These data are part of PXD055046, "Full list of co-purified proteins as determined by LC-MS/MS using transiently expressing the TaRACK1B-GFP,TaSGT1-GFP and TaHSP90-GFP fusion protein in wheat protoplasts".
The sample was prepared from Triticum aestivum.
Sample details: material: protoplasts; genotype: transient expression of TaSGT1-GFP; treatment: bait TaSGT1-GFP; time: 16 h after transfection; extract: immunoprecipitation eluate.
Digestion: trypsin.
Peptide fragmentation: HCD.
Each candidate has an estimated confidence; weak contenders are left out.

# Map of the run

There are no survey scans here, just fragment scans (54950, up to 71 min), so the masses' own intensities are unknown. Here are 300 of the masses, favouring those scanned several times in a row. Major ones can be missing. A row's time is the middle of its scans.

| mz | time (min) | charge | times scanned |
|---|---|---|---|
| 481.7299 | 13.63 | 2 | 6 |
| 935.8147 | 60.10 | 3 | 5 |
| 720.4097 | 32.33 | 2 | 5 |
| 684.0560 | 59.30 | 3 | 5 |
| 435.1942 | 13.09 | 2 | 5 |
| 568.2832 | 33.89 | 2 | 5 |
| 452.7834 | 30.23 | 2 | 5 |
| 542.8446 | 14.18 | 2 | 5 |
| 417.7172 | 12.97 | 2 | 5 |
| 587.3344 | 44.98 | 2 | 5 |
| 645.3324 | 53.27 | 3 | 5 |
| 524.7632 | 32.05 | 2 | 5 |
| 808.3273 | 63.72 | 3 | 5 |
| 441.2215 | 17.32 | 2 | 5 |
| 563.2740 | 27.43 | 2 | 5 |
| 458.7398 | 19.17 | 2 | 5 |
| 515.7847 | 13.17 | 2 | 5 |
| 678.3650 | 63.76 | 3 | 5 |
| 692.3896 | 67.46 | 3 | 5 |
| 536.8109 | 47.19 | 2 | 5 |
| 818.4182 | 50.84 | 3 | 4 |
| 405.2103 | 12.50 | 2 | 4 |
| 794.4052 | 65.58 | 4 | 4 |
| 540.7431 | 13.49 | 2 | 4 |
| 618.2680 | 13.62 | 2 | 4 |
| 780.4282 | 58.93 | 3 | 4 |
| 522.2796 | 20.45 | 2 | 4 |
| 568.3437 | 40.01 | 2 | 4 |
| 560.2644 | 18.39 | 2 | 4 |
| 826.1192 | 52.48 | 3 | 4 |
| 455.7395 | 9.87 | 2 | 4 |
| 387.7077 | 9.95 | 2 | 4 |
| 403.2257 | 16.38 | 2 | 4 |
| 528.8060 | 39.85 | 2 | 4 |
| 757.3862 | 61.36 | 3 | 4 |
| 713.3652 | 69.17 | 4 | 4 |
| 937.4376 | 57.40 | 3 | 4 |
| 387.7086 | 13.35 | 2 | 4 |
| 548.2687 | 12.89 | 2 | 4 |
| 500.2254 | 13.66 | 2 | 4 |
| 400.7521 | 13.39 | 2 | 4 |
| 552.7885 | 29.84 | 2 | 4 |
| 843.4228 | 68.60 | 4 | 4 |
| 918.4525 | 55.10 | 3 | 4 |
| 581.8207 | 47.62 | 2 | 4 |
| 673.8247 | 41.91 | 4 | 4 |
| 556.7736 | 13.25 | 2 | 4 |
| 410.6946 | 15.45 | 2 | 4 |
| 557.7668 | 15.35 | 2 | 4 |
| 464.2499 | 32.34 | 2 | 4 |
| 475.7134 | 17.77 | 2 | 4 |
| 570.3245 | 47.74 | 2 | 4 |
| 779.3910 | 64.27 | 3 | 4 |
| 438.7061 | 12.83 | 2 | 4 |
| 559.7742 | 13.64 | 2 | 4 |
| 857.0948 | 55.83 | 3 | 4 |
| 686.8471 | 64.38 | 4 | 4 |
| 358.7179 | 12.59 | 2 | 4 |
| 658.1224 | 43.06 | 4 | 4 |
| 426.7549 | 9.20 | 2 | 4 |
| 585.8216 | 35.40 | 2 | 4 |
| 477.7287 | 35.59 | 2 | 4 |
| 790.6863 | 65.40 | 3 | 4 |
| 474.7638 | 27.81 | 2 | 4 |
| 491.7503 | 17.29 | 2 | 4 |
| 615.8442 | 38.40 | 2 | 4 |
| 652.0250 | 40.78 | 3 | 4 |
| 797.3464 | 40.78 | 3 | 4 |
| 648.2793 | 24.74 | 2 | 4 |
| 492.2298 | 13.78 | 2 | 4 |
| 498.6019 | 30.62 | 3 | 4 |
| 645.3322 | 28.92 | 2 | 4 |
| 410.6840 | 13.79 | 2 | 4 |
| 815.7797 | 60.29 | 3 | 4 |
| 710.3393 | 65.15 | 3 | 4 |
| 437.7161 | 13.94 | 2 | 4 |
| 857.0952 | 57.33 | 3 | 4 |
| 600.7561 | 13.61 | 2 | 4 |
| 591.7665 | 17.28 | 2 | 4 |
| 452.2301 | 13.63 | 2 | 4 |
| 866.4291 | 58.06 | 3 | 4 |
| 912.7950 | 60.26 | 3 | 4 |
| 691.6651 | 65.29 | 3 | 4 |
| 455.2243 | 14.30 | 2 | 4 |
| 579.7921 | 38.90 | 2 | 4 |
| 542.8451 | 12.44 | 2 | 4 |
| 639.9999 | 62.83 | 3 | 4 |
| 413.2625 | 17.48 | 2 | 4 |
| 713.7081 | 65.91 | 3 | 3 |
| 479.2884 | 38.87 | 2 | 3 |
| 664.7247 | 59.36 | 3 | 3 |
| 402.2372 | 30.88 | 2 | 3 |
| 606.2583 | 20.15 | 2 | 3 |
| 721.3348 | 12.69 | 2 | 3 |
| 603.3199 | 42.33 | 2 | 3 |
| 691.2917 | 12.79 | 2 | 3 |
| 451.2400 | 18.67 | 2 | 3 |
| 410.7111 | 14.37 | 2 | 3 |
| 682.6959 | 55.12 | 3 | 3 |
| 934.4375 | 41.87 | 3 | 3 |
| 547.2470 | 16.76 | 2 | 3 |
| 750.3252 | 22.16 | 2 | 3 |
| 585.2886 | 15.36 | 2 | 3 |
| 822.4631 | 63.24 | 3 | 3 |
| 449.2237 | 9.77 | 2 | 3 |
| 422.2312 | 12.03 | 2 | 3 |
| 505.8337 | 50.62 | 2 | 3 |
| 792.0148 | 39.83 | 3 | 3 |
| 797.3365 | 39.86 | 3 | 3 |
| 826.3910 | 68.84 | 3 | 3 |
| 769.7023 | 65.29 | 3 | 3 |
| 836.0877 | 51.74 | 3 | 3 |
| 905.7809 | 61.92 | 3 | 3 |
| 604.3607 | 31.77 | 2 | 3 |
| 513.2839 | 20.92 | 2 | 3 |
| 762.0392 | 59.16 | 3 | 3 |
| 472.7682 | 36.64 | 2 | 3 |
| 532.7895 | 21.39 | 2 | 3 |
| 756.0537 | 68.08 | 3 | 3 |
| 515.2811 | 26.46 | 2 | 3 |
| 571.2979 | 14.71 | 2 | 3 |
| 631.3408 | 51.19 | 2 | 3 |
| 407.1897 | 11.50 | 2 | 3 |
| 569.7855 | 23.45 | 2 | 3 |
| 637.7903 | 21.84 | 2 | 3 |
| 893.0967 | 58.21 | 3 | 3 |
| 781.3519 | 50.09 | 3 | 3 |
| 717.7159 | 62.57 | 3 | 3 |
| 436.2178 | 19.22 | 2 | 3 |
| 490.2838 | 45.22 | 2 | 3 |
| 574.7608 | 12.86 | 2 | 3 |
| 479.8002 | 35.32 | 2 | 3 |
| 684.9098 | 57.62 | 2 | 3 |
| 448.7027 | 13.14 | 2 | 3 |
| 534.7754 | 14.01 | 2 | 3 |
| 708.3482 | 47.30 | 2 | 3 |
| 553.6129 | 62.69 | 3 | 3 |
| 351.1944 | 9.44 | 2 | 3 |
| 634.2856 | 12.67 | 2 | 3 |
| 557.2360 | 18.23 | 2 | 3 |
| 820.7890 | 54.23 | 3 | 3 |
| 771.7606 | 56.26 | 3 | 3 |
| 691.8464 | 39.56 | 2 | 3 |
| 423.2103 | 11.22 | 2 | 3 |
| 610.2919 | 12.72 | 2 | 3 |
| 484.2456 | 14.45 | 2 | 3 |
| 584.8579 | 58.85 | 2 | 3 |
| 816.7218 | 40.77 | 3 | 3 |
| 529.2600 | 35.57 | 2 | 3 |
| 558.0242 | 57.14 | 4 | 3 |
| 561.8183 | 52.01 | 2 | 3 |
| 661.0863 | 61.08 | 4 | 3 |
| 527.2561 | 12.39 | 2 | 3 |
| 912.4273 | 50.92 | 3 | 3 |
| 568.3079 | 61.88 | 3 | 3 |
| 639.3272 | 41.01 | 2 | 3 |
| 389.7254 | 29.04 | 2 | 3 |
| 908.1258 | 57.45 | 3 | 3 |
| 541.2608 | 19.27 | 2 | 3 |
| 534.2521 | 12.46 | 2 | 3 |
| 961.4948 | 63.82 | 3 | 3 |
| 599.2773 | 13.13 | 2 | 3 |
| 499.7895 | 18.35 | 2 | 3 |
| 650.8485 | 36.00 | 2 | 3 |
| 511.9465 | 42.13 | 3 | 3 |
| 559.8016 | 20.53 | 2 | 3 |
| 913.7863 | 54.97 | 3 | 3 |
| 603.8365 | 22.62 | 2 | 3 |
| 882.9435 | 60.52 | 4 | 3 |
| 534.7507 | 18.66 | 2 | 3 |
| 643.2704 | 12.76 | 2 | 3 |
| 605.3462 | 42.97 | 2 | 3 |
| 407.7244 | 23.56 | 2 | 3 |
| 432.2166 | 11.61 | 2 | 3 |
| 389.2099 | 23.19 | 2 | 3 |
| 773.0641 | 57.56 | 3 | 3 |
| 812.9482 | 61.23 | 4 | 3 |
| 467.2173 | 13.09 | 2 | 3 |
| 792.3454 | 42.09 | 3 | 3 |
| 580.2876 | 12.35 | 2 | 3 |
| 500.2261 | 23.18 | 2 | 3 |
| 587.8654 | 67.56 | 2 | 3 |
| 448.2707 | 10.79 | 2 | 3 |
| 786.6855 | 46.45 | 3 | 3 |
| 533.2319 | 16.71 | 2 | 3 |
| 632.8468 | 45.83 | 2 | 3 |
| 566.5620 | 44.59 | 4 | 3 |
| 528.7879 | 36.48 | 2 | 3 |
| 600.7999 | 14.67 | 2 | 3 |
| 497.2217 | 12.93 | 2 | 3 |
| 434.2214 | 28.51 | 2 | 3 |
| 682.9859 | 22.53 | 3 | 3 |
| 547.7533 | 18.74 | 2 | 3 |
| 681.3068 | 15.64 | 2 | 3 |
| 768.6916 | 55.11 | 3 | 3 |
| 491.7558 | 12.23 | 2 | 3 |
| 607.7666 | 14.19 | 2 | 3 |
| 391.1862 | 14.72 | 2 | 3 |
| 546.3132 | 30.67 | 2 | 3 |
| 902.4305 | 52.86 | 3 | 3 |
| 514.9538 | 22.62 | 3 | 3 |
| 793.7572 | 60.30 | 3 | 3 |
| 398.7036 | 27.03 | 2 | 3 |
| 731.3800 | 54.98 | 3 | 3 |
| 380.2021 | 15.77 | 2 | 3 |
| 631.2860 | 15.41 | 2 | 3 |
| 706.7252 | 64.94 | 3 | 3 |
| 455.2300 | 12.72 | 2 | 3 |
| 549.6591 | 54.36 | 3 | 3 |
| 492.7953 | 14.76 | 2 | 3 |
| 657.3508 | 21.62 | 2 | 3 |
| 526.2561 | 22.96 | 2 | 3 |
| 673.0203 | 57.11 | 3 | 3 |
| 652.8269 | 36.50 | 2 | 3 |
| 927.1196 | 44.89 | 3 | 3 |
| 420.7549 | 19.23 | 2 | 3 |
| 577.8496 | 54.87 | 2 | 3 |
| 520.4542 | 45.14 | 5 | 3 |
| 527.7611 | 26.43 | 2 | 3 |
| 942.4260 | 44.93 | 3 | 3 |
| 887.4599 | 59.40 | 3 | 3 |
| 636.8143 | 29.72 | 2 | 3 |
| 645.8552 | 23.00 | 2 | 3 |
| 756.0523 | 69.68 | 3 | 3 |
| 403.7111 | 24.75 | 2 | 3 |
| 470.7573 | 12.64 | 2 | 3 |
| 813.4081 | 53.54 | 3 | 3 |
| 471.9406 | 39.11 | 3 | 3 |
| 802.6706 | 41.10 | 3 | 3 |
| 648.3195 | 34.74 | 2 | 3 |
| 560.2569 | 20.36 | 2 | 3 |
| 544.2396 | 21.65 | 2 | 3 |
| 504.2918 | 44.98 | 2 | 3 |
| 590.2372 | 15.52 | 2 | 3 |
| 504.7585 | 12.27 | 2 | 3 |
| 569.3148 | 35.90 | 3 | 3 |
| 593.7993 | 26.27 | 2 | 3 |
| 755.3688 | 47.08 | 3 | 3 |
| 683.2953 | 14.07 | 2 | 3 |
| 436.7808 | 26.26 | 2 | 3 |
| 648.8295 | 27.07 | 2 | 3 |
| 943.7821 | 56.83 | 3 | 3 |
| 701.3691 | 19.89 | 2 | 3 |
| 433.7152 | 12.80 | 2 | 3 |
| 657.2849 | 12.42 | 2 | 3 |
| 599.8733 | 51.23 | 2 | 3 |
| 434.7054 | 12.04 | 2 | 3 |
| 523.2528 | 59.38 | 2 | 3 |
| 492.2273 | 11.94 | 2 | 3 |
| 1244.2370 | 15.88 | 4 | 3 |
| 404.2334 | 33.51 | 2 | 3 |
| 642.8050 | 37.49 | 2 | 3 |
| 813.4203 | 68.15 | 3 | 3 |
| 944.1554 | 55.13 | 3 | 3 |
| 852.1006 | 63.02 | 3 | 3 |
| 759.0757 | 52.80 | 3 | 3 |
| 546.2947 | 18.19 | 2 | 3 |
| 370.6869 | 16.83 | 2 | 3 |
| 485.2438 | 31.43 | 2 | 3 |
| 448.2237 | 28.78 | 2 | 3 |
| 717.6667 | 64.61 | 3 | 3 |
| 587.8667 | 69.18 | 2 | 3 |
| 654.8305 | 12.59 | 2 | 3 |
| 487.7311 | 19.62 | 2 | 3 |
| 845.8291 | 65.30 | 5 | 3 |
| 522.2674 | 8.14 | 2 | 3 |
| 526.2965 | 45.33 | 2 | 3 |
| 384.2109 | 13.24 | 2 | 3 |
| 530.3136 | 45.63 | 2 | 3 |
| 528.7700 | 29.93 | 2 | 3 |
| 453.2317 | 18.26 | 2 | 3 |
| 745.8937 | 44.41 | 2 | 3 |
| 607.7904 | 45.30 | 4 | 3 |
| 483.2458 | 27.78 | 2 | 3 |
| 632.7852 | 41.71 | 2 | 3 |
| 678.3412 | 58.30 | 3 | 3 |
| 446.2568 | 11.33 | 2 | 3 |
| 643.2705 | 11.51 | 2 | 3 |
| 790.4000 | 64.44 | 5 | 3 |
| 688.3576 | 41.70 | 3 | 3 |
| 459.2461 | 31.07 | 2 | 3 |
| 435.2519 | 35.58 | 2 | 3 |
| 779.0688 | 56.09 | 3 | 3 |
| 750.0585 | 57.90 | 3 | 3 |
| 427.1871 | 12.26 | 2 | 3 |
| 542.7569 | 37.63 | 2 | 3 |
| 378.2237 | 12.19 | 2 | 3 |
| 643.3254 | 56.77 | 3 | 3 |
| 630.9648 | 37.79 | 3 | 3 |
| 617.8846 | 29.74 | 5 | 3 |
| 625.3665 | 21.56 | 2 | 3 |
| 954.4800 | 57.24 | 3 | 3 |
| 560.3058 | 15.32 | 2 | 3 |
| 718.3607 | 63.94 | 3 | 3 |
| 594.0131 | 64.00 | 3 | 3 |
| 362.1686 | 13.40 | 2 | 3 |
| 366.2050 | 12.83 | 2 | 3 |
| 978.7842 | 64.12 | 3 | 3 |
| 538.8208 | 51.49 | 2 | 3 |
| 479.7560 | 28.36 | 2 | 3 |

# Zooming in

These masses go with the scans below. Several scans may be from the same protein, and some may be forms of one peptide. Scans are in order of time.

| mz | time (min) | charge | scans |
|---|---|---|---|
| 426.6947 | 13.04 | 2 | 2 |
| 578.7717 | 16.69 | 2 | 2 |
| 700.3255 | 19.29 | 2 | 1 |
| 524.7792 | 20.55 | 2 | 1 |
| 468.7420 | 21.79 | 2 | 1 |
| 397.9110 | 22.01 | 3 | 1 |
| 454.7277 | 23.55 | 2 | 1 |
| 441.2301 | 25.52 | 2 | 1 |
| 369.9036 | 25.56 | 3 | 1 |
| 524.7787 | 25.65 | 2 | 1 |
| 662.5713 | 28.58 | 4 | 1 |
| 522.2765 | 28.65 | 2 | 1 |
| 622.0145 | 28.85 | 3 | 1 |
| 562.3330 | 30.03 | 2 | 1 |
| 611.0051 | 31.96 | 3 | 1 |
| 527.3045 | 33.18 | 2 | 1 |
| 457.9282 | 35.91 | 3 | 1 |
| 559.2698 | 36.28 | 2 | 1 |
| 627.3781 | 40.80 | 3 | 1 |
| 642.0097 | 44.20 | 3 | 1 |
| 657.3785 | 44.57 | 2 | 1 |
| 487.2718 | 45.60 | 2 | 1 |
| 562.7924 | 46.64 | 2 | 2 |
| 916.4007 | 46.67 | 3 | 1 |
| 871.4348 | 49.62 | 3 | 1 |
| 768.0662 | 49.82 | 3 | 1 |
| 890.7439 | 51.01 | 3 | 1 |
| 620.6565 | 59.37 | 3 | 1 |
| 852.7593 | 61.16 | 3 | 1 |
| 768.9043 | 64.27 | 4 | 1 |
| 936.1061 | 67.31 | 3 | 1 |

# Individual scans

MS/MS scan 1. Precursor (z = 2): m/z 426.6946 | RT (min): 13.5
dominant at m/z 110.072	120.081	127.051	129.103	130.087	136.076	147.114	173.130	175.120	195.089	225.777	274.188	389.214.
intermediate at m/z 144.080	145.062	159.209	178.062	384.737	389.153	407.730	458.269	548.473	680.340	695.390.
Possible identities: unassigned

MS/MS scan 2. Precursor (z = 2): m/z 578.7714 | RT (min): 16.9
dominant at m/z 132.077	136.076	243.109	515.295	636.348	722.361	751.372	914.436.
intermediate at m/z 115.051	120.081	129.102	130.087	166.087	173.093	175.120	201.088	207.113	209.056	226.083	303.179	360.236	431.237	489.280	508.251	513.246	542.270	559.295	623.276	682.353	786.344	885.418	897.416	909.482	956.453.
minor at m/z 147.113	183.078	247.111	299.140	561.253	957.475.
Possible identities: not identified
Part of the spectrum fits: EAAYYQQGAR, charge 2, m/z 578.77; its peaks: 175.12 (y1), 201.09 (b2), 303.18 (y3), 431.24 (y4), 559.30 (y5), 722.36 (y6), 885.42 (y7), 956.45 (y8)

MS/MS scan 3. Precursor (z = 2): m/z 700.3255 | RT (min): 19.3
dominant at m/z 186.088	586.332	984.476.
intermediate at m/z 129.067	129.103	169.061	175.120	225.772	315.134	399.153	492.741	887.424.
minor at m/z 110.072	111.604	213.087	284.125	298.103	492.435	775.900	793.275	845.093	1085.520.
Possible identities:
#1 GQETPGEDPAVSGR, very likely
Protein: Fibronectin type III-like domain-containing protein (CFC21_061413, A0A9R1KGU0)
Ions assigned: 169.06 (b2-NH3), 175.12 (y1), 186.09 (b2), 213.09 (int(DP)), 284.13 (int(PGE)), 298.10 (b3-NH3), 315.13 (b3), 399.15 (b4-NH3), 492.74 (y10 2+), 586.33 (y6), 887.42 (y9), 984.48 (y10), 1085.52 (y11)

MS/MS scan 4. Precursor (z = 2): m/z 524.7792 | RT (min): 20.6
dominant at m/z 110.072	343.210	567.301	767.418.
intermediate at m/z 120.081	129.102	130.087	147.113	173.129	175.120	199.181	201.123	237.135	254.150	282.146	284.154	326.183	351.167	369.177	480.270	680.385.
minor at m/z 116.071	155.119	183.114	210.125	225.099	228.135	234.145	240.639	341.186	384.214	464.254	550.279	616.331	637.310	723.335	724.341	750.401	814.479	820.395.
Possible identities:
#1 (+42.01)-AAPSSLHAPR, toss-up
#2 (+42.01)-AASPSLHAPR, long shot
The order of two neighbouring residues is in doubt.
Ions assigned for the leading candidate: 110.07 (imm(H)), 173.13 (int(SL-CO)), 175.12 (y1), 183.11 (int(SL-H2O)), 201.12 (int(SL)), 254.15 (a3), 282.15 (b3), 326.18 (y3-NH3), 341.19 (a4), 343.21 (y3), 351.17 (b4-H2O), 369.18 (b4), 384.21 (y7 2+), 480.27 (y4), 680.39 (y6), 767.42 (y7)

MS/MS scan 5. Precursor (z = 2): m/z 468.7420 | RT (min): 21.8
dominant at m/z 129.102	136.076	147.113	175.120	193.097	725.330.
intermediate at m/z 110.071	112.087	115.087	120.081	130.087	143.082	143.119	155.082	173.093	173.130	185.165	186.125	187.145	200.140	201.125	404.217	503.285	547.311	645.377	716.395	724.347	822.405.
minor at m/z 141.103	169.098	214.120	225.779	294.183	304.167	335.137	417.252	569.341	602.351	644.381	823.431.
Possible identities:
#1 GYNVVDAAK, near certain
Protein: Peroxidase (LOC123180481, A0A3B5ZQ45)
Ions assigned: 129.10 (y1-H2O), 130.09 (y1-NH3), 136.08 (imm(Y)), 147.11 (y1), 193.10 (a2), 200.14 (y2-H2O), 201.13 (y2-NH3), 335.14 (b3), 404.22 (y4), 503.29 (y5), 602.35 (y6), 716.40 (y7)

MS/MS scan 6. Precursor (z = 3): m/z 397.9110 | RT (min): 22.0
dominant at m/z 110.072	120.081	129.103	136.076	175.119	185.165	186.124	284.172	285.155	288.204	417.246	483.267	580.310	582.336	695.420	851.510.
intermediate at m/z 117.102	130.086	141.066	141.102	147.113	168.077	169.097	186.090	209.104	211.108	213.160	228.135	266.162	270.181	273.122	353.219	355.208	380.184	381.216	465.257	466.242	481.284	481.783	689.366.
Possible identities:
#1 IVQGVLVQAHK, near certain
Protein: Peroxidase (LOC123180481, A0A3B5ZQ45)
Ions assigned: 110.07 (imm(H)), 129.10 (y1-H2O), 130.09 (y1-NH3), 147.11 (y1), 185.17 (a2), 213.16 (b2), 266.16 (y2-H2O), 270.18 (int(GVL)), 284.17 (y2), 285.16 (int(VQG)), 355.21 (y3), 381.22 (b4-NH3), 465.26 (y4-H2O), 466.24 (y4-NH3), 483.27 (y4), 582.34 (y5), 695.42 (y6), 851.51 (y8)

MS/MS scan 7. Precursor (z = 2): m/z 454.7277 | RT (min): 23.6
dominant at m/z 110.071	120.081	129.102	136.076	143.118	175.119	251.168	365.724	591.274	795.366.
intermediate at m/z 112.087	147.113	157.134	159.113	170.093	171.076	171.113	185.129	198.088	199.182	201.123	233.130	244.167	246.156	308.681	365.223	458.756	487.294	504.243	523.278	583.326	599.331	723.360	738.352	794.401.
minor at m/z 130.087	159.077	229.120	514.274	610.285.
Possible identities:
#1 LGFSEEAR, near certain
Protein: RNA helicase (CFC21_048200, A0A9R1FZ13)
Ions assigned: 112.09 (imm(R-NH3)), 120.08 (imm(F)), 143.12 (a2), 171.11 (b2), 175.12 (y1), 246.16 (y2), 504.24 (y4), 591.27 (y5), 738.35 (y6), 795.37 (y7)

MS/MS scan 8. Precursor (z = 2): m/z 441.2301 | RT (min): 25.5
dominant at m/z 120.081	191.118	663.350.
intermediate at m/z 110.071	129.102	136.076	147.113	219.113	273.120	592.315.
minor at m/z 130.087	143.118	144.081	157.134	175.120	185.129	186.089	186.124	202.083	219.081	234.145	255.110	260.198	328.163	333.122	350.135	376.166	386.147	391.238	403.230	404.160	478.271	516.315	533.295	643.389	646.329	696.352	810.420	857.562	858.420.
Possible identities:
#1 AFANSMIK, near certain
Protein: Peroxidase (LOC123180481, A0A3B5ZQ45)
Ions assigned: 120.08 (imm(F)), 129.10 (y1-H2O), 130.09 (y1-NH3), 147.11 (y1), 186.09 (int(AN)), 191.12 (a2), 202.08 (int(NS)), 219.08 (int(SM)), 219.11 (b2), 255.11 (int(ANS-H2O)), 260.20 (y2), 273.12 (int(ANS)), 333.12 (int(NSM)), 391.24 (y3), 404.16 (int(ANSM)), 478.27 (y4), 592.32 (y5), 646.33 (y6-NH3), 663.35 (y6), 810.42 (y7)

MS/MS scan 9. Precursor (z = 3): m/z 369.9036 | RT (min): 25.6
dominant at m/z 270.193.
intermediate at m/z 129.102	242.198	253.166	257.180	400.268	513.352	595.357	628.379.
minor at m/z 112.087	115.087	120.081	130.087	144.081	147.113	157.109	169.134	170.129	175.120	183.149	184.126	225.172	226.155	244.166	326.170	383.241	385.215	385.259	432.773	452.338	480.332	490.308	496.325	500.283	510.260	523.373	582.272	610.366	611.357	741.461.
Possible identities:
#1 RLPLDLRPK, near certain
Protein: 60S ribosomal protein L35 (CAMPLR22A2D_LOCUS2763, A0A9R1ETP1)
Ions assigned: 112.09 (imm(R-NH3)), 129.10 (y1-H2O), 130.09 (y1-NH3), 147.11 (y1), 175.12 (b3-H2O 2+), 184.13 (b3 2+), 226.16 (y2-H2O), 242.20 (a2), 244.17 (y2), 253.17 (b2-NH3), 257.18 (y4 2+), 270.19 (b2), 326.17 (int(PLD)), 383.24 (y3-NH3), 400.27 (y3), 432.77 (b7 2+), 452.34 (a4), 480.33 (b4), 496.33 (y4-NH3), 513.35 (y4), 595.36 (b5), 610.37 (y5-H2O), 611.36 (y5-NH3), 628.38 (y5), 741.46 (y6)

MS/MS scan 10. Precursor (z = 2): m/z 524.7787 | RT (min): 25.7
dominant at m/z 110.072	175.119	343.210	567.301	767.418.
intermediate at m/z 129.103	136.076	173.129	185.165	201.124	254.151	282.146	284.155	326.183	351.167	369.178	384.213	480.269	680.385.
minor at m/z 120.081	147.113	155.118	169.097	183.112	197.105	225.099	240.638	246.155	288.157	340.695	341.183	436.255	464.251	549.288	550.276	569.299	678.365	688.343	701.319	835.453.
Possible identities:
#1 (+42.01)-AAPSSLHAPR, long shot
#2 (+42.01)-AASPLSHAPR, long shot
#3 (+42.01)-AASPSLHAPR, long shot
The order of two neighbouring residues is in doubt.
Ions assigned for the leading candidate: 110.07 (imm(H)), 169.10 (int(AP)), 173.13 (int(SL-CO)), 175.12 (y1), 183.11 (int(SL-H2O)), 201.12 (int(SL)), 254.15 (a3), 282.15 (b3), 288.16 (int(SSL)), 326.18 (y3-NH3), 340.70 (y6 2+), 341.18 (a4), 343.21 (y3), 351.17 (b4-H2O), 369.18 (b4), 384.21 (y7 2+), 480.27 (y4), 569.30 (b6), 680.39 (y6), 688.34 (b7-H2O), 767.42 (y7)

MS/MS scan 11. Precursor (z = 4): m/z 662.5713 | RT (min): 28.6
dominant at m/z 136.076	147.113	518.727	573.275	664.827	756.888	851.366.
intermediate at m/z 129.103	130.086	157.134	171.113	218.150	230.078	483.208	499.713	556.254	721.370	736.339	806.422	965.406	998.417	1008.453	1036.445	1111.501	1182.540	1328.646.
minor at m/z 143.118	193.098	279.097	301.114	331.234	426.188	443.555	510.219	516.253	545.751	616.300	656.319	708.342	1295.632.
Possible identities:
#1 GRGGSTGYDNAVALPAGGRGDEEELAK, near certain
Protein: 33 kDa subunit of oxygen evolving system of photosystem II (CAMPLR22A2D_LOCUS2439, A0A9R1J1K1)
Ions assigned: 129.10 (y1-H2O), 130.09 (y1-NH3), 136.08 (imm(Y)), 143.12 (int(AV-CO)), 147.11 (y1), 171.11 (int(AV)), 218.15 (y2), 230.08 (int(DN)), 279.10 (int(YD)), 301.11 (int(DNA)), 331.23 (y3), 426.19 (b9 2+), 443.56 (y13 3+), 483.21 (b10 2+), 510.22 (b11-NH3 2+), 516.25 (b6), 518.73 (b11 2+), 556.25 (b7-NH3), 573.28 (b7), 616.30 (y12 2+), 656.32 (y13-NH3 2+), 664.83 (y13 2+), 708.34 (a8), 721.37 (y14 2+), 736.34 (b8), 756.89 (y15 2+), 806.42 (y16 2+), 851.37 (b9), 965.41 (b10), 1008.45 (a11), 1036.45 (b11), 1295.63 (y26 2+), 1328.65 (y13)

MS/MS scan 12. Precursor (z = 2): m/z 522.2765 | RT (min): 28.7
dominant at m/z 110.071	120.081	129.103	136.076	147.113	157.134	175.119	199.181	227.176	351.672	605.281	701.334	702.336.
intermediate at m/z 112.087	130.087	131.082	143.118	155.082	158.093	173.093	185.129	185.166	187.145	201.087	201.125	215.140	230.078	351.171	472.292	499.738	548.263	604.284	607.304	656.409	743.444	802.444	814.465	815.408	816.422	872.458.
Possible identities:
#1 NDGTALPLSR, very likely
Protein: Fibronectin type III-like domain-containing protein (CFC21_061413, A0A9R1KGU0)
Ions assigned: 112.09 (imm(R-NH3)), 158.09 (y1-NH3), 175.12 (y1), 230.08 (b2), 472.29 (y4), 656.41 (y6)

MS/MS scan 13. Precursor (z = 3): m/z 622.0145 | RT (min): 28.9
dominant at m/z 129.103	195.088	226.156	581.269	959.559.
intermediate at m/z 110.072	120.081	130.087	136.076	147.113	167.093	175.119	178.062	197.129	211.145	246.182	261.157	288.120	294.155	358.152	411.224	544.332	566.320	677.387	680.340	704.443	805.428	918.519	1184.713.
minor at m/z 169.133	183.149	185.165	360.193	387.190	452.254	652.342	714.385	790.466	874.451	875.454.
Possible identities:
#1 GHVTADVPKPGTPVYVVK, near certain
Protein: SNU114 homolog (CFC21_110241, A0A9R1MMG1)
Ions assigned: 110.07 (imm(H)), 129.10 (y1-H2O), 130.09 (y1-NH3), 136.08 (imm(Y)), 147.11 (y1), 167.09 (a2), 169.13 (int(VP-CO)), 195.09 (b2), 197.13 (int(VP)), 226.16 (int(PK)), 246.18 (y2), 288.12 (int(TAD)), 294.16 (b3), 360.19 (int(PVY)), 387.19 (int(VTAD)), 452.25 (int(PGTPV)), 544.33 (y10 2+), 581.27 (b6), 652.34 (a7), 680.34 (b7), 704.44 (y6), 959.56 (y9), 1184.71 (y11)

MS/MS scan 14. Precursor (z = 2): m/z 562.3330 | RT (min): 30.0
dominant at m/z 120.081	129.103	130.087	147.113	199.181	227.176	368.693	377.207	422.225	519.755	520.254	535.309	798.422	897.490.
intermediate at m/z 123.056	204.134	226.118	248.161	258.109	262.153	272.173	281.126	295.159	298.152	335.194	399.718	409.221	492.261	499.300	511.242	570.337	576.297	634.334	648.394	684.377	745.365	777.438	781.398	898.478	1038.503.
Possible identities:
#1 LLVNNAAGVPR, near certain
Protein: Fibronectin type III-like domain-containing protein (CFC21_061413, A0A9R1KGU0)
Ions assigned: 199.18 (a2), 227.18 (b2), 272.17 (y2), 399.72 (y8 2+), 499.30 (y5), 570.34 (y6), 684.38 (y7), 781.40 (y8-NH3), 798.42 (y8), 897.49 (y9)

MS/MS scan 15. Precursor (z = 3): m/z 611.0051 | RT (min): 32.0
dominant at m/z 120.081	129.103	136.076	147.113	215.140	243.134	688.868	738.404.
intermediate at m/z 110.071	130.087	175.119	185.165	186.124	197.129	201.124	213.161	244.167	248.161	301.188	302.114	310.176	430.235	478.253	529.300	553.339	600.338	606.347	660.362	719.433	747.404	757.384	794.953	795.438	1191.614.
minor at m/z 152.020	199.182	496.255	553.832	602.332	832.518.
Possible identities:
#1 ELIVGKDDEILKTETK, near certain
Protein: NAD(P)-binding domain-containing protein (CFC21_004995, A0A9R1D8P3)
Ions assigned: 129.10 (y1-H2O), 130.09 (y1-NH3), 147.11 (y1), 215.14 (a2), 243.13 (b2), 248.16 (y2), 478.25 (y4), 606.35 (y5), 660.36 (y11 2+), 688.87 (y12 2+), 719.43 (y6), 738.40 (y13 2+), 794.95 (y14 2+), 832.52 (y7), 1191.61 (y10)

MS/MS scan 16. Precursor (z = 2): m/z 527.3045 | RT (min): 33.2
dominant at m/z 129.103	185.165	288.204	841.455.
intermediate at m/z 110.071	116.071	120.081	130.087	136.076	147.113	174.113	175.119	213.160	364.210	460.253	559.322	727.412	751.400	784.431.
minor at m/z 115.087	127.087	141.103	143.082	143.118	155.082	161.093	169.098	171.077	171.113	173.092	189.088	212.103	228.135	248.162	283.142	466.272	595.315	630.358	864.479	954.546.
Possible identities:
#1 VLGGPAVGDIR, near certain
Ions assigned: 127.09 (int(GP-CO)), 141.10 (int(PA-CO)), 143.12 (int(LG-CO)), 155.08 (int(GP)), 169.10 (int(PA)), 171.11 (int(LG)), 175.12 (y1), 185.17 (a2), 212.10 (int(GGP)), 213.16 (b2), 228.14 (int(LGG)), 283.14 (int(GGPA)), 288.20 (y2), 364.21 (y7 2+), 460.25 (y4), 559.32 (y5), 630.36 (y6), 727.41 (y7), 784.43 (y8), 841.46 (y9), 954.55 (y10)

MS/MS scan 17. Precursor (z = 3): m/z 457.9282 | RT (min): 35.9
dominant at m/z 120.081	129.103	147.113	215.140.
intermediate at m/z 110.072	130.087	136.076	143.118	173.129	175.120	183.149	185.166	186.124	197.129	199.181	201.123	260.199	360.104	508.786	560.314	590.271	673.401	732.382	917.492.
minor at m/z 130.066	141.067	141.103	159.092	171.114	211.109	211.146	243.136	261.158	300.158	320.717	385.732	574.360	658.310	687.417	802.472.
Relative to scan 15, the neutral mass is about 459.23 Da lighter. Recurring here: that scan's b2 and y1. Moved by the same mass, divided by the ion's charge: that scan's y6 to 260.20 (y2 here), y10 to 732.38 (y6 here), y13 2+ to 508.79 (y9 2+ here).
Possible identities:
#1 ELIVGKDDEILK, near certain
Protein: NAD(P)-binding domain-containing protein (CFC21_004995, A0A9R1D8P3)
Ions assigned: 129.10 (y1-H2O), 130.09 (y1-NH3), 147.11 (y1), 215.14 (a2), 243.14 (b2), 260.20 (y2), 360.10 (int(DDE)), 508.79 (y9 2+), 732.38 (y6), 917.49 (y8)

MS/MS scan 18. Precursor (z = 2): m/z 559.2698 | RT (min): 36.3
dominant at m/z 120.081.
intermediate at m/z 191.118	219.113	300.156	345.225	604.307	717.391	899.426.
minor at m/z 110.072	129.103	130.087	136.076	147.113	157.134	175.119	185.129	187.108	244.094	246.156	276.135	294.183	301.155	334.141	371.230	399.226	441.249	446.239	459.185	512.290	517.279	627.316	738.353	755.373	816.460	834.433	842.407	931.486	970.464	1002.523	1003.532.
Possible identities:
#1 FAGSQDAFFK, near certain
Protein: Peroxidase (LOC123180481, A0A3B5ZQ45)
Ions assigned: 120.08 (imm(F)), 129.10 (y1-H2O), 130.09 (y1-NH3), 147.11 (y1), 191.12 (a2), 219.11 (b2), 244.09 (int(QD)), 276.14 (b3), 294.18 (y2), 334.14 (int(DAF)), 441.25 (y3), 512.29 (y4), 627.32 (y5), 738.35 (y6-NH3), 755.37 (y6), 842.41 (y7), 899.43 (y8), 970.46 (y9)

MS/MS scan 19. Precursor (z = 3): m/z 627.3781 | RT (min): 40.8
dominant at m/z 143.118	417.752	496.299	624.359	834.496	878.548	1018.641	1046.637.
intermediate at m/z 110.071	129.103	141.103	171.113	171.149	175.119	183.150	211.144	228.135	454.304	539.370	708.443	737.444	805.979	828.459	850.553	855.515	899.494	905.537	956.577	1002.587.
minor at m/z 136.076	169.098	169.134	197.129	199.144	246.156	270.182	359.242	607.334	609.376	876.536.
Possible identities:
#1 GIVLRPLEPAPIQHLAR, near certain
Protein: SNU114 homolog (CFC21_110241, A0A9R1MMG1)
Ions assigned: 110.07 (imm(H)), 141.10 (int(PA-CO)), 143.12 (a2), 169.10 (int(PA)), 171.11 (b2), 175.12 (y1), 183.15 (int(PL-CO)), 211.14 (int(PL)), 246.16 (y2), 270.18 (b3), 359.24 (y3), 417.75 (y7 2+), 496.30 (y4), 539.37 (b5), 607.33 (y5-NH3), 624.36 (y5), 737.44 (y6), 805.98 (y14 2+), 834.50 (y7), 850.55 (a8), 855.52 (y15 2+), 878.55 (b8), 905.54 (y8), 1002.59 (y9), 1018.64 (a10), 1046.64 (b10)

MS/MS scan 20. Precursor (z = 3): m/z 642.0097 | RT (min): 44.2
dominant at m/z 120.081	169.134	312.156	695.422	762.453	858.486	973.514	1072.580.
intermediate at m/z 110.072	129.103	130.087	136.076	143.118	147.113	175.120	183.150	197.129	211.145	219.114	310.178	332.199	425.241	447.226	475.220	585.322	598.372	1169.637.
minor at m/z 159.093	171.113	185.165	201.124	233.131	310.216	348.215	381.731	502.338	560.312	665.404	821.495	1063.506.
Possible identities:
#1 KAEQYLADSGVPYTIIR, very likely
Protein: a variant or close relative of NAD(P)-binding domain-containing protein (CFC21_004995, A0A9R1D8P3)
Ions assigned: 136.08 (imm(Y)), 175.12 (y1), 312.16 (b3-NH3), 381.73 (y6 2+), 502.34 (y4), 665.40 (y5), 762.45 (y6), 1063.51 (b10)

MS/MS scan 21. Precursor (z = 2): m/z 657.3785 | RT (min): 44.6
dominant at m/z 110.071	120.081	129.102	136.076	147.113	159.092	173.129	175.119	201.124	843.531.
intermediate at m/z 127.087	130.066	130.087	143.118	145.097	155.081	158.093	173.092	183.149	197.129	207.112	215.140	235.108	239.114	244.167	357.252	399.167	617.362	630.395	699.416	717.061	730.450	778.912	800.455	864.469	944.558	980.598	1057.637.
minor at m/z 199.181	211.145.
Possible identities: no confident match

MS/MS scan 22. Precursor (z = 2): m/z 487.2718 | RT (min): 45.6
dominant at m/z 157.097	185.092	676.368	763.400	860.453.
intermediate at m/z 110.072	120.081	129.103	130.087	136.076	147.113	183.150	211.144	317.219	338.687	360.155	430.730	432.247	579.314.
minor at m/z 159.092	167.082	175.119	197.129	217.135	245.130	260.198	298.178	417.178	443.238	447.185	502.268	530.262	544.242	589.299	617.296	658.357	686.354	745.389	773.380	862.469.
Possible identities:
#1 LPSPFDGLK, near certain
Protein: Peroxidase (LOC123180481, A0A3B5ZQ45)
Ions assigned: 120.08 (imm(F)), 129.10 (y1-H2O), 130.09 (y1-NH3), 147.11 (y1), 157.10 (int(PS-CO)), 167.08 (int(PS-H2O)), 183.15 (a2), 185.09 (int(PS)), 211.14 (b2), 217.14 (int(PF-CO)), 245.13 (int(PF)), 260.20 (y2), 298.18 (b3), 317.22 (y3), 338.69 (y6 2+), 360.16 (int(PFD)), 417.18 (int(PFDG)), 430.73 (y8 2+), 432.25 (y4), 447.19 (int(SPFD)), 530.26 (int(PFDGL)), 544.24 (int(PSPFD)), 579.31 (y5), 658.36 (y6-H2O), 676.37 (y6), 745.39 (y7-H2O), 763.40 (y7), 860.45 (y8)

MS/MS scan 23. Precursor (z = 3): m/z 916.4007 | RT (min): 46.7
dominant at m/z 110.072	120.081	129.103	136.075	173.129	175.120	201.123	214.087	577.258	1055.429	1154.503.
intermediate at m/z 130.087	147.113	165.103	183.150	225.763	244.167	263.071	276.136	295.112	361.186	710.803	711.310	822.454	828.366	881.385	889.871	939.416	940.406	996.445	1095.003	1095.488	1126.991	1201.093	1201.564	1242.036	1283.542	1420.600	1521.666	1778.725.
Possible identities:
#1 TVFM(+15.99)DM(+15.99)LVEQTHEVDTFDSEGER, near certain
Protein: SNU114 homolog (CFC21_110241, A0A9R1MMG1)
Ions assigned: 110.07 (imm(H)), 120.08 (imm(F)), 173.13 (a2), 175.12 (y1), 201.12 (b2), 263.07 (int(M(+15.99)D)), 295.11 (int(FM(+15.99))), 361.19 (y3), 577.26 (y5), 710.80 (y12 2+), 711.31 (y12 2+ isotope), 889.87 (y15 2+), 939.42 (y16 2+), 940.41 (y8), 1055.43 (y9), 1126.99 (y19 2+), 1154.50 (y10), 1283.54 (y11), 1420.60 (y12), 1521.67 (y13), 1778.73 (y15)

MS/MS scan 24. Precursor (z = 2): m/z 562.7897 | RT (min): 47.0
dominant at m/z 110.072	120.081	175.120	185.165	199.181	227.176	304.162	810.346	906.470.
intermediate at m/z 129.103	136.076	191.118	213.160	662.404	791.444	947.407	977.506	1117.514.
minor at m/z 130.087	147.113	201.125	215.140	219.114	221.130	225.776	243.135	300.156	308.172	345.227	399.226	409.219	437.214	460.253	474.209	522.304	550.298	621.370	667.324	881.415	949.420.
Possible identities:
#1 FADENFLLR, near certain
Protein: Peptidyl-prolyl cis-trans isomerase (CFC21_053901, A0A9R1GCF0)
Ions assigned: 120.08 (imm(F)), 175.12 (y1), 191.12 (a2), 219.11 (b2), 662.40 (y5), 791.44 (y6), 906.47 (y7), 977.51 (y8)

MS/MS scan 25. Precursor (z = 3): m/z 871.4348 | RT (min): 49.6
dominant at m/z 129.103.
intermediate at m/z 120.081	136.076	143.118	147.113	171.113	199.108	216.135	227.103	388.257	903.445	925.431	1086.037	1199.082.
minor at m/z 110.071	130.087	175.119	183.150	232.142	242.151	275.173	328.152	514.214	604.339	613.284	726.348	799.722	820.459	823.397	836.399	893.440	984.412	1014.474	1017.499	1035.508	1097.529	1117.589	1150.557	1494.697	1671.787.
Possible identities:
#1 SKPETGEVIGVFESVQPSDTDLGAK + a sodium ion in place of a proton (+21.982 Da) (site open), toss-up
Protein: 33 kDa subunit of oxygen evolving system of photosystem II (CAMPLR22A2D_LOCUS2439, A0A9R1J1K1), if the peptide is right
Ions assigned: 120.08 (imm(F)), 129.10 (y1-H2O), 130.09 (y1-NH3), 143.12 (int(IG-CO)), 147.11 (y1), 171.11 (int(IG)), 199.11 (b2-NH3), 216.14 (b2), 227.10 (int(PE)), 242.15 (int(LGA)), 275.17 (y3), 328.15 (int(PET)), 388.26 (y4), 514.21 (int(PETGE)), 604.34 (y6), 613.28 (int(PETGEV)), 799.72 (y23 3+), 836.40 (y16 2+), 903.45 (y9), 1014.47 (y10-NH3), 1035.51 (y20 2+), 1086.04 (y21 2+), 1150.56 (y22 2+), 1199.08 (y23 2+), 1671.79 (y16)

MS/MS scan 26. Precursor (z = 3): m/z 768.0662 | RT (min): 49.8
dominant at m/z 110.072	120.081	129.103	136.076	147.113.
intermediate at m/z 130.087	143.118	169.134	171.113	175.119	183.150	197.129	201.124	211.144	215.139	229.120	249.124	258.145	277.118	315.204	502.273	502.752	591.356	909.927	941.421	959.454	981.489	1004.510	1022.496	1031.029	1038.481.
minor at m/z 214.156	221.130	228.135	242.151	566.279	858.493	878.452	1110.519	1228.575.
Possible identities: not identified

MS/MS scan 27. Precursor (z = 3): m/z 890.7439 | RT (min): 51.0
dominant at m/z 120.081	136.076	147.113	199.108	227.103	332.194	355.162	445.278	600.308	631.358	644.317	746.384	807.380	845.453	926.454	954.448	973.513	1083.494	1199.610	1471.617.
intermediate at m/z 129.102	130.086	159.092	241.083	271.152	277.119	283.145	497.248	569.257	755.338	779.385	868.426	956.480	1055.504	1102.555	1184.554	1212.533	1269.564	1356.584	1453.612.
Possible identities:
#1 GGRPEFYFEEGSDPEQVDWIGQK, near certain
Protein: NAD(P)-binding domain-containing protein (CFC21_004995, A0A9R1D8P3)
Ions assigned: 120.08 (imm(F)), 129.10 (y1-H2O), 130.09 (y1-NH3), 136.08 (imm(Y)), 147.11 (y1), 159.09 (imm(W)), 199.11 (int(PE-CO)), 227.10 (int(PE)), 271.15 (b3), 277.12 (int(EF)), 332.19 (y3), 355.16 (int(PEQ)), 445.28 (y4), 497.25 (b5), 569.26 (int(PEQVD)), 600.31 (y10 2+), 631.36 (y5), 644.32 (b6), 746.38 (y6), 755.34 (int(PEQVDW)), 779.39 (a7), 807.38 (b7), 845.45 (y7), 926.45 (a8), 954.45 (b8), 956.48 (y8-NH3), 973.51 (y8), 1055.50 (a9), 1083.49 (b9), 1102.56 (y9), 1199.61 (y10), 1212.53 (b10), 1269.56 (b11), 1356.58 (b12), 1453.61 (b13-H2O), 1471.62 (b13)

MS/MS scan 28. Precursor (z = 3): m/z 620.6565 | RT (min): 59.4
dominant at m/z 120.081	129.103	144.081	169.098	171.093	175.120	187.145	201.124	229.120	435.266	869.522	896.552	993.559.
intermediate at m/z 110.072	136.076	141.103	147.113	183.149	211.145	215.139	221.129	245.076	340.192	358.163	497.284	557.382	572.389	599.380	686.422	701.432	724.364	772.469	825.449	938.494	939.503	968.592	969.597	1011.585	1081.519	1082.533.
Possible identities:
#1 APAGSWVLIEGVDASIM(+15.99)K, toss-up
Protein: SNU114 homolog (CFC21_110241, A0A9R1MMG1), if the peptide is right
Ions assigned: 129.10 (y1-H2O), 141.10 (a2), 147.11 (y1), 169.10 (b2)

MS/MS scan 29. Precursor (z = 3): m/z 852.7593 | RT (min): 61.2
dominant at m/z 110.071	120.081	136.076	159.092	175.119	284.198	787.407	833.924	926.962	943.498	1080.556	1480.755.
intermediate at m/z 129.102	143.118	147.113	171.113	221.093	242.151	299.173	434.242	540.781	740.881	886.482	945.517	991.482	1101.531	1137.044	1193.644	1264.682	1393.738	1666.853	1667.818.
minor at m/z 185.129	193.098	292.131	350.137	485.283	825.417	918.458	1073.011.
Possible identities:
#1 LGIAGYEWWSEALHGVSNTGPGVR, near certain
Protein: Fibronectin type III-like domain-containing protein (CFC21_061413, A0A9R1KGU0)
Ions assigned: 110.07 (imm(H)), 136.08 (imm(Y)), 143.12 (a2), 159.09 (imm(W)), 171.11 (b2), 175.12 (y1), 185.13 (int(IA)), 193.10 (int(GY-CO)), 221.09 (int(GY)), 242.15 (int(GIA)), 284.20 (b3), 292.13 (int(AGY)), 299.17 (int(GIAG)), 350.14 (int(GYE)), 485.28 (y5), 540.78 (y11 2+), 740.88 (y15 2+), 787.41 (y8), 825.42 (y16-NH3 2+), 833.92 (y16 2+), 886.48 (y9), 926.96 (y17 2+), 943.50 (y10), 991.48 (y18 2+), 1073.01 (y19 2+), 1080.56 (y11), 1101.53 (y20 2+), 1137.04 (y21 2+), 1193.64 (y12), 1264.68 (y13), 1480.76 (y15)

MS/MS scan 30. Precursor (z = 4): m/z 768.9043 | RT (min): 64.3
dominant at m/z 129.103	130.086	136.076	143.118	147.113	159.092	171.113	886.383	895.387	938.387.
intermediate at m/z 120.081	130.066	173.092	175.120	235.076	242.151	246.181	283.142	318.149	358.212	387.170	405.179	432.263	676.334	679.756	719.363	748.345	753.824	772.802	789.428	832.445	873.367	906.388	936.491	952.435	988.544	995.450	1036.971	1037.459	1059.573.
Possible identities:
#1 IAGILWAGYPGQAGGQAIADVIFGHHNPGGK, toss-up
Protein: Fibronectin type III-like domain-containing protein (CFC21_061413, A0A9R1KGU0), if the peptide is right
Ions assigned: 120.08 (imm(F)), 129.10 (y1-H2O), 130.09 (y1-NH3), 136.08 (imm(Y)), 147.11 (y1), 159.09 (imm(W)), 242.15 (b3), 283.14 (int(PGQ)), 358.21 (y4)

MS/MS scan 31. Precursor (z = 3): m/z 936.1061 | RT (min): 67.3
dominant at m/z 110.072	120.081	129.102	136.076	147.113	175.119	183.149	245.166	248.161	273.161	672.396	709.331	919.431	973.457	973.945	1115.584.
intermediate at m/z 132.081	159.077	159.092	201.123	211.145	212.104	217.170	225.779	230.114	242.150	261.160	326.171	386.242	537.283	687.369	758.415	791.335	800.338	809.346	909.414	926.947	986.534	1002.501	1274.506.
Possible identities: unidentified

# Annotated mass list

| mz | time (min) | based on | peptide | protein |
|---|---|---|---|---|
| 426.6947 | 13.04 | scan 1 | unlabelled | - |
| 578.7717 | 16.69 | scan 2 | unlabelled | - |
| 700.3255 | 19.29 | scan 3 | GQETPGEDPAVSGR | Fibronectin type III-like domain-containing protein (A0A9R1KGU0) |
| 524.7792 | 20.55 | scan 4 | (+42.01)-AAPSSLHAPR (only a guess) | - |
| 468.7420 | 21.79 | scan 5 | GYNVVDAAK | Peroxidase (A0A3B5ZQ45) |
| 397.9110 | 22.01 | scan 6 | IVQGVLVQAHK | Peroxidase (A0A3B5ZQ45) |
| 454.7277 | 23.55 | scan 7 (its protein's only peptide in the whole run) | LGFSEEAR | RNA helicase (A0A9R1FZ13) (rests on one peptide) |
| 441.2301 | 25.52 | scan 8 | AFANSMIK | Peroxidase (A0A3B5ZQ45) |
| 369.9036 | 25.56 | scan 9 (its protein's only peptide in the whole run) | RLPLDLRPK | 60S ribosomal protein L35 (A0A9R1ETP1) (rests on one peptide) |
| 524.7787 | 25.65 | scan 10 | (+42.01)-AAPSSLHAPR (only a guess) | - |
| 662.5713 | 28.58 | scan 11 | GRGGSTGYDNAVALPAGGRGDEEELAK | 33 kDa subunit of oxygen evolving system of photosystem II (A0A9R1J1K1) |
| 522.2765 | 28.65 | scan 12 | NDGTALPLSR | Fibronectin type III-like domain-containing protein (A0A9R1KGU0) |
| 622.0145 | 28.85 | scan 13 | GHVTADVPKPGTPVYVVK | SNU114 homolog (A0A9R1MMG1) |
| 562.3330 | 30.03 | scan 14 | LLVNNAAGVPR | Fibronectin type III-like domain-containing protein (A0A9R1KGU0) |
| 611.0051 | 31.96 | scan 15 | ELIVGKDDEILKTETK | NAD(P)-binding domain-containing protein (A0A9R1D8P3) |
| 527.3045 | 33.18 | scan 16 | VLGGPAVGDIR | - |
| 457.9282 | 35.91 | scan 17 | ELIVGKDDEILK | NAD(P)-binding domain-containing protein (A0A9R1D8P3) |
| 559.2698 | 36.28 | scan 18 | FAGSQDAFFK | Peroxidase (A0A3B5ZQ45) |
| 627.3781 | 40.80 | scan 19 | GIVLRPLEPAPIQHLAR | SNU114 homolog (A0A9R1MMG1) |
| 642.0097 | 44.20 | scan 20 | KAEQYLADSGVPYTIIR | a variant or close relative of NAD(P)-binding domain-containing protein (A0A9R1D8P3) |
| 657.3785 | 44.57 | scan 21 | unlabelled | - |
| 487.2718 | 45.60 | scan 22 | LPSPFDGLK | Peroxidase (A0A3B5ZQ45) |
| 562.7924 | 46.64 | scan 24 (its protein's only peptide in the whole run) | FADENFLLR | Peptidyl-prolyl cis-trans isomerase (A0A9R1GCF0) (rests on one peptide) |
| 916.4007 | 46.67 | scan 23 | TVFM(+15.99)DM(+15.99)LVEQTHEVDTFDSEGER | SNU114 homolog (A0A9R1MMG1) |
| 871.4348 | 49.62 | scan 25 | SKPETGEVIGVFESVQPSDTDLGAK and a sodium ion in place of a proton (+21.982 Da), position not fixed by the fragments (only a guess) | 33 kDa subunit of oxygen evolving system of photosystem II (A0A9R1J1K1), if the peptide is right |
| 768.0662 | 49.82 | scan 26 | unlabelled | - |
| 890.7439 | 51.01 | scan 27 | GGRPEFYFEEGSDPEQVDWIGQK | NAD(P)-binding domain-containing protein (A0A9R1D8P3) |
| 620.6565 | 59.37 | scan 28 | APAGSWVLIEGVDASIM(+15.99)K (only a guess) | SNU114 homolog (A0A9R1MMG1), if the peptide is right |
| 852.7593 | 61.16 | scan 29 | LGIAGYEWWSEALHGVSNTGPGVR | Fibronectin type III-like domain-containing protein (A0A9R1KGU0) |
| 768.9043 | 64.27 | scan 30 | IAGILWAGYPGQAGGQAIADVIFGHHNPGGK (uncertain) | Fibronectin type III-like domain-containing protein (A0A9R1KGU0), if the peptide is right |
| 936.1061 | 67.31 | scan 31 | unlabelled | - |

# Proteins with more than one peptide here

- Scans 3, 12, 14 and 29: 4 peptides of Fibronectin type III-like domain-containing protein (CFC21_061413, A0A9R1KGU0). These scans cover residues 65-99, 165-178 and 404-413 of its 787 residues. Scan 30 may belong here too.
- Scans 5, 6, 8, 18 and 22: 5 peptides of Peroxidase (LOC123180481, A0A3B5ZQ45). These scans cover residues 51-61, 110-118, 171-179 and 300-317 of its 340 residues.
- Scans 13, 19 and 23: 3 peptides of SNU114 homolog (CFC21_110241, A0A9R1MMG1). These scans cover residues 160-182, 877-894 and 937-953 of its 994 residues. Scan 28 may belong here too.
- Scans 15, 17, 20 and 27: 4 peptides of NAD(P)-binding domain-containing protein (CFC21_004995, A0A9R1D8P3) or of its close relatives.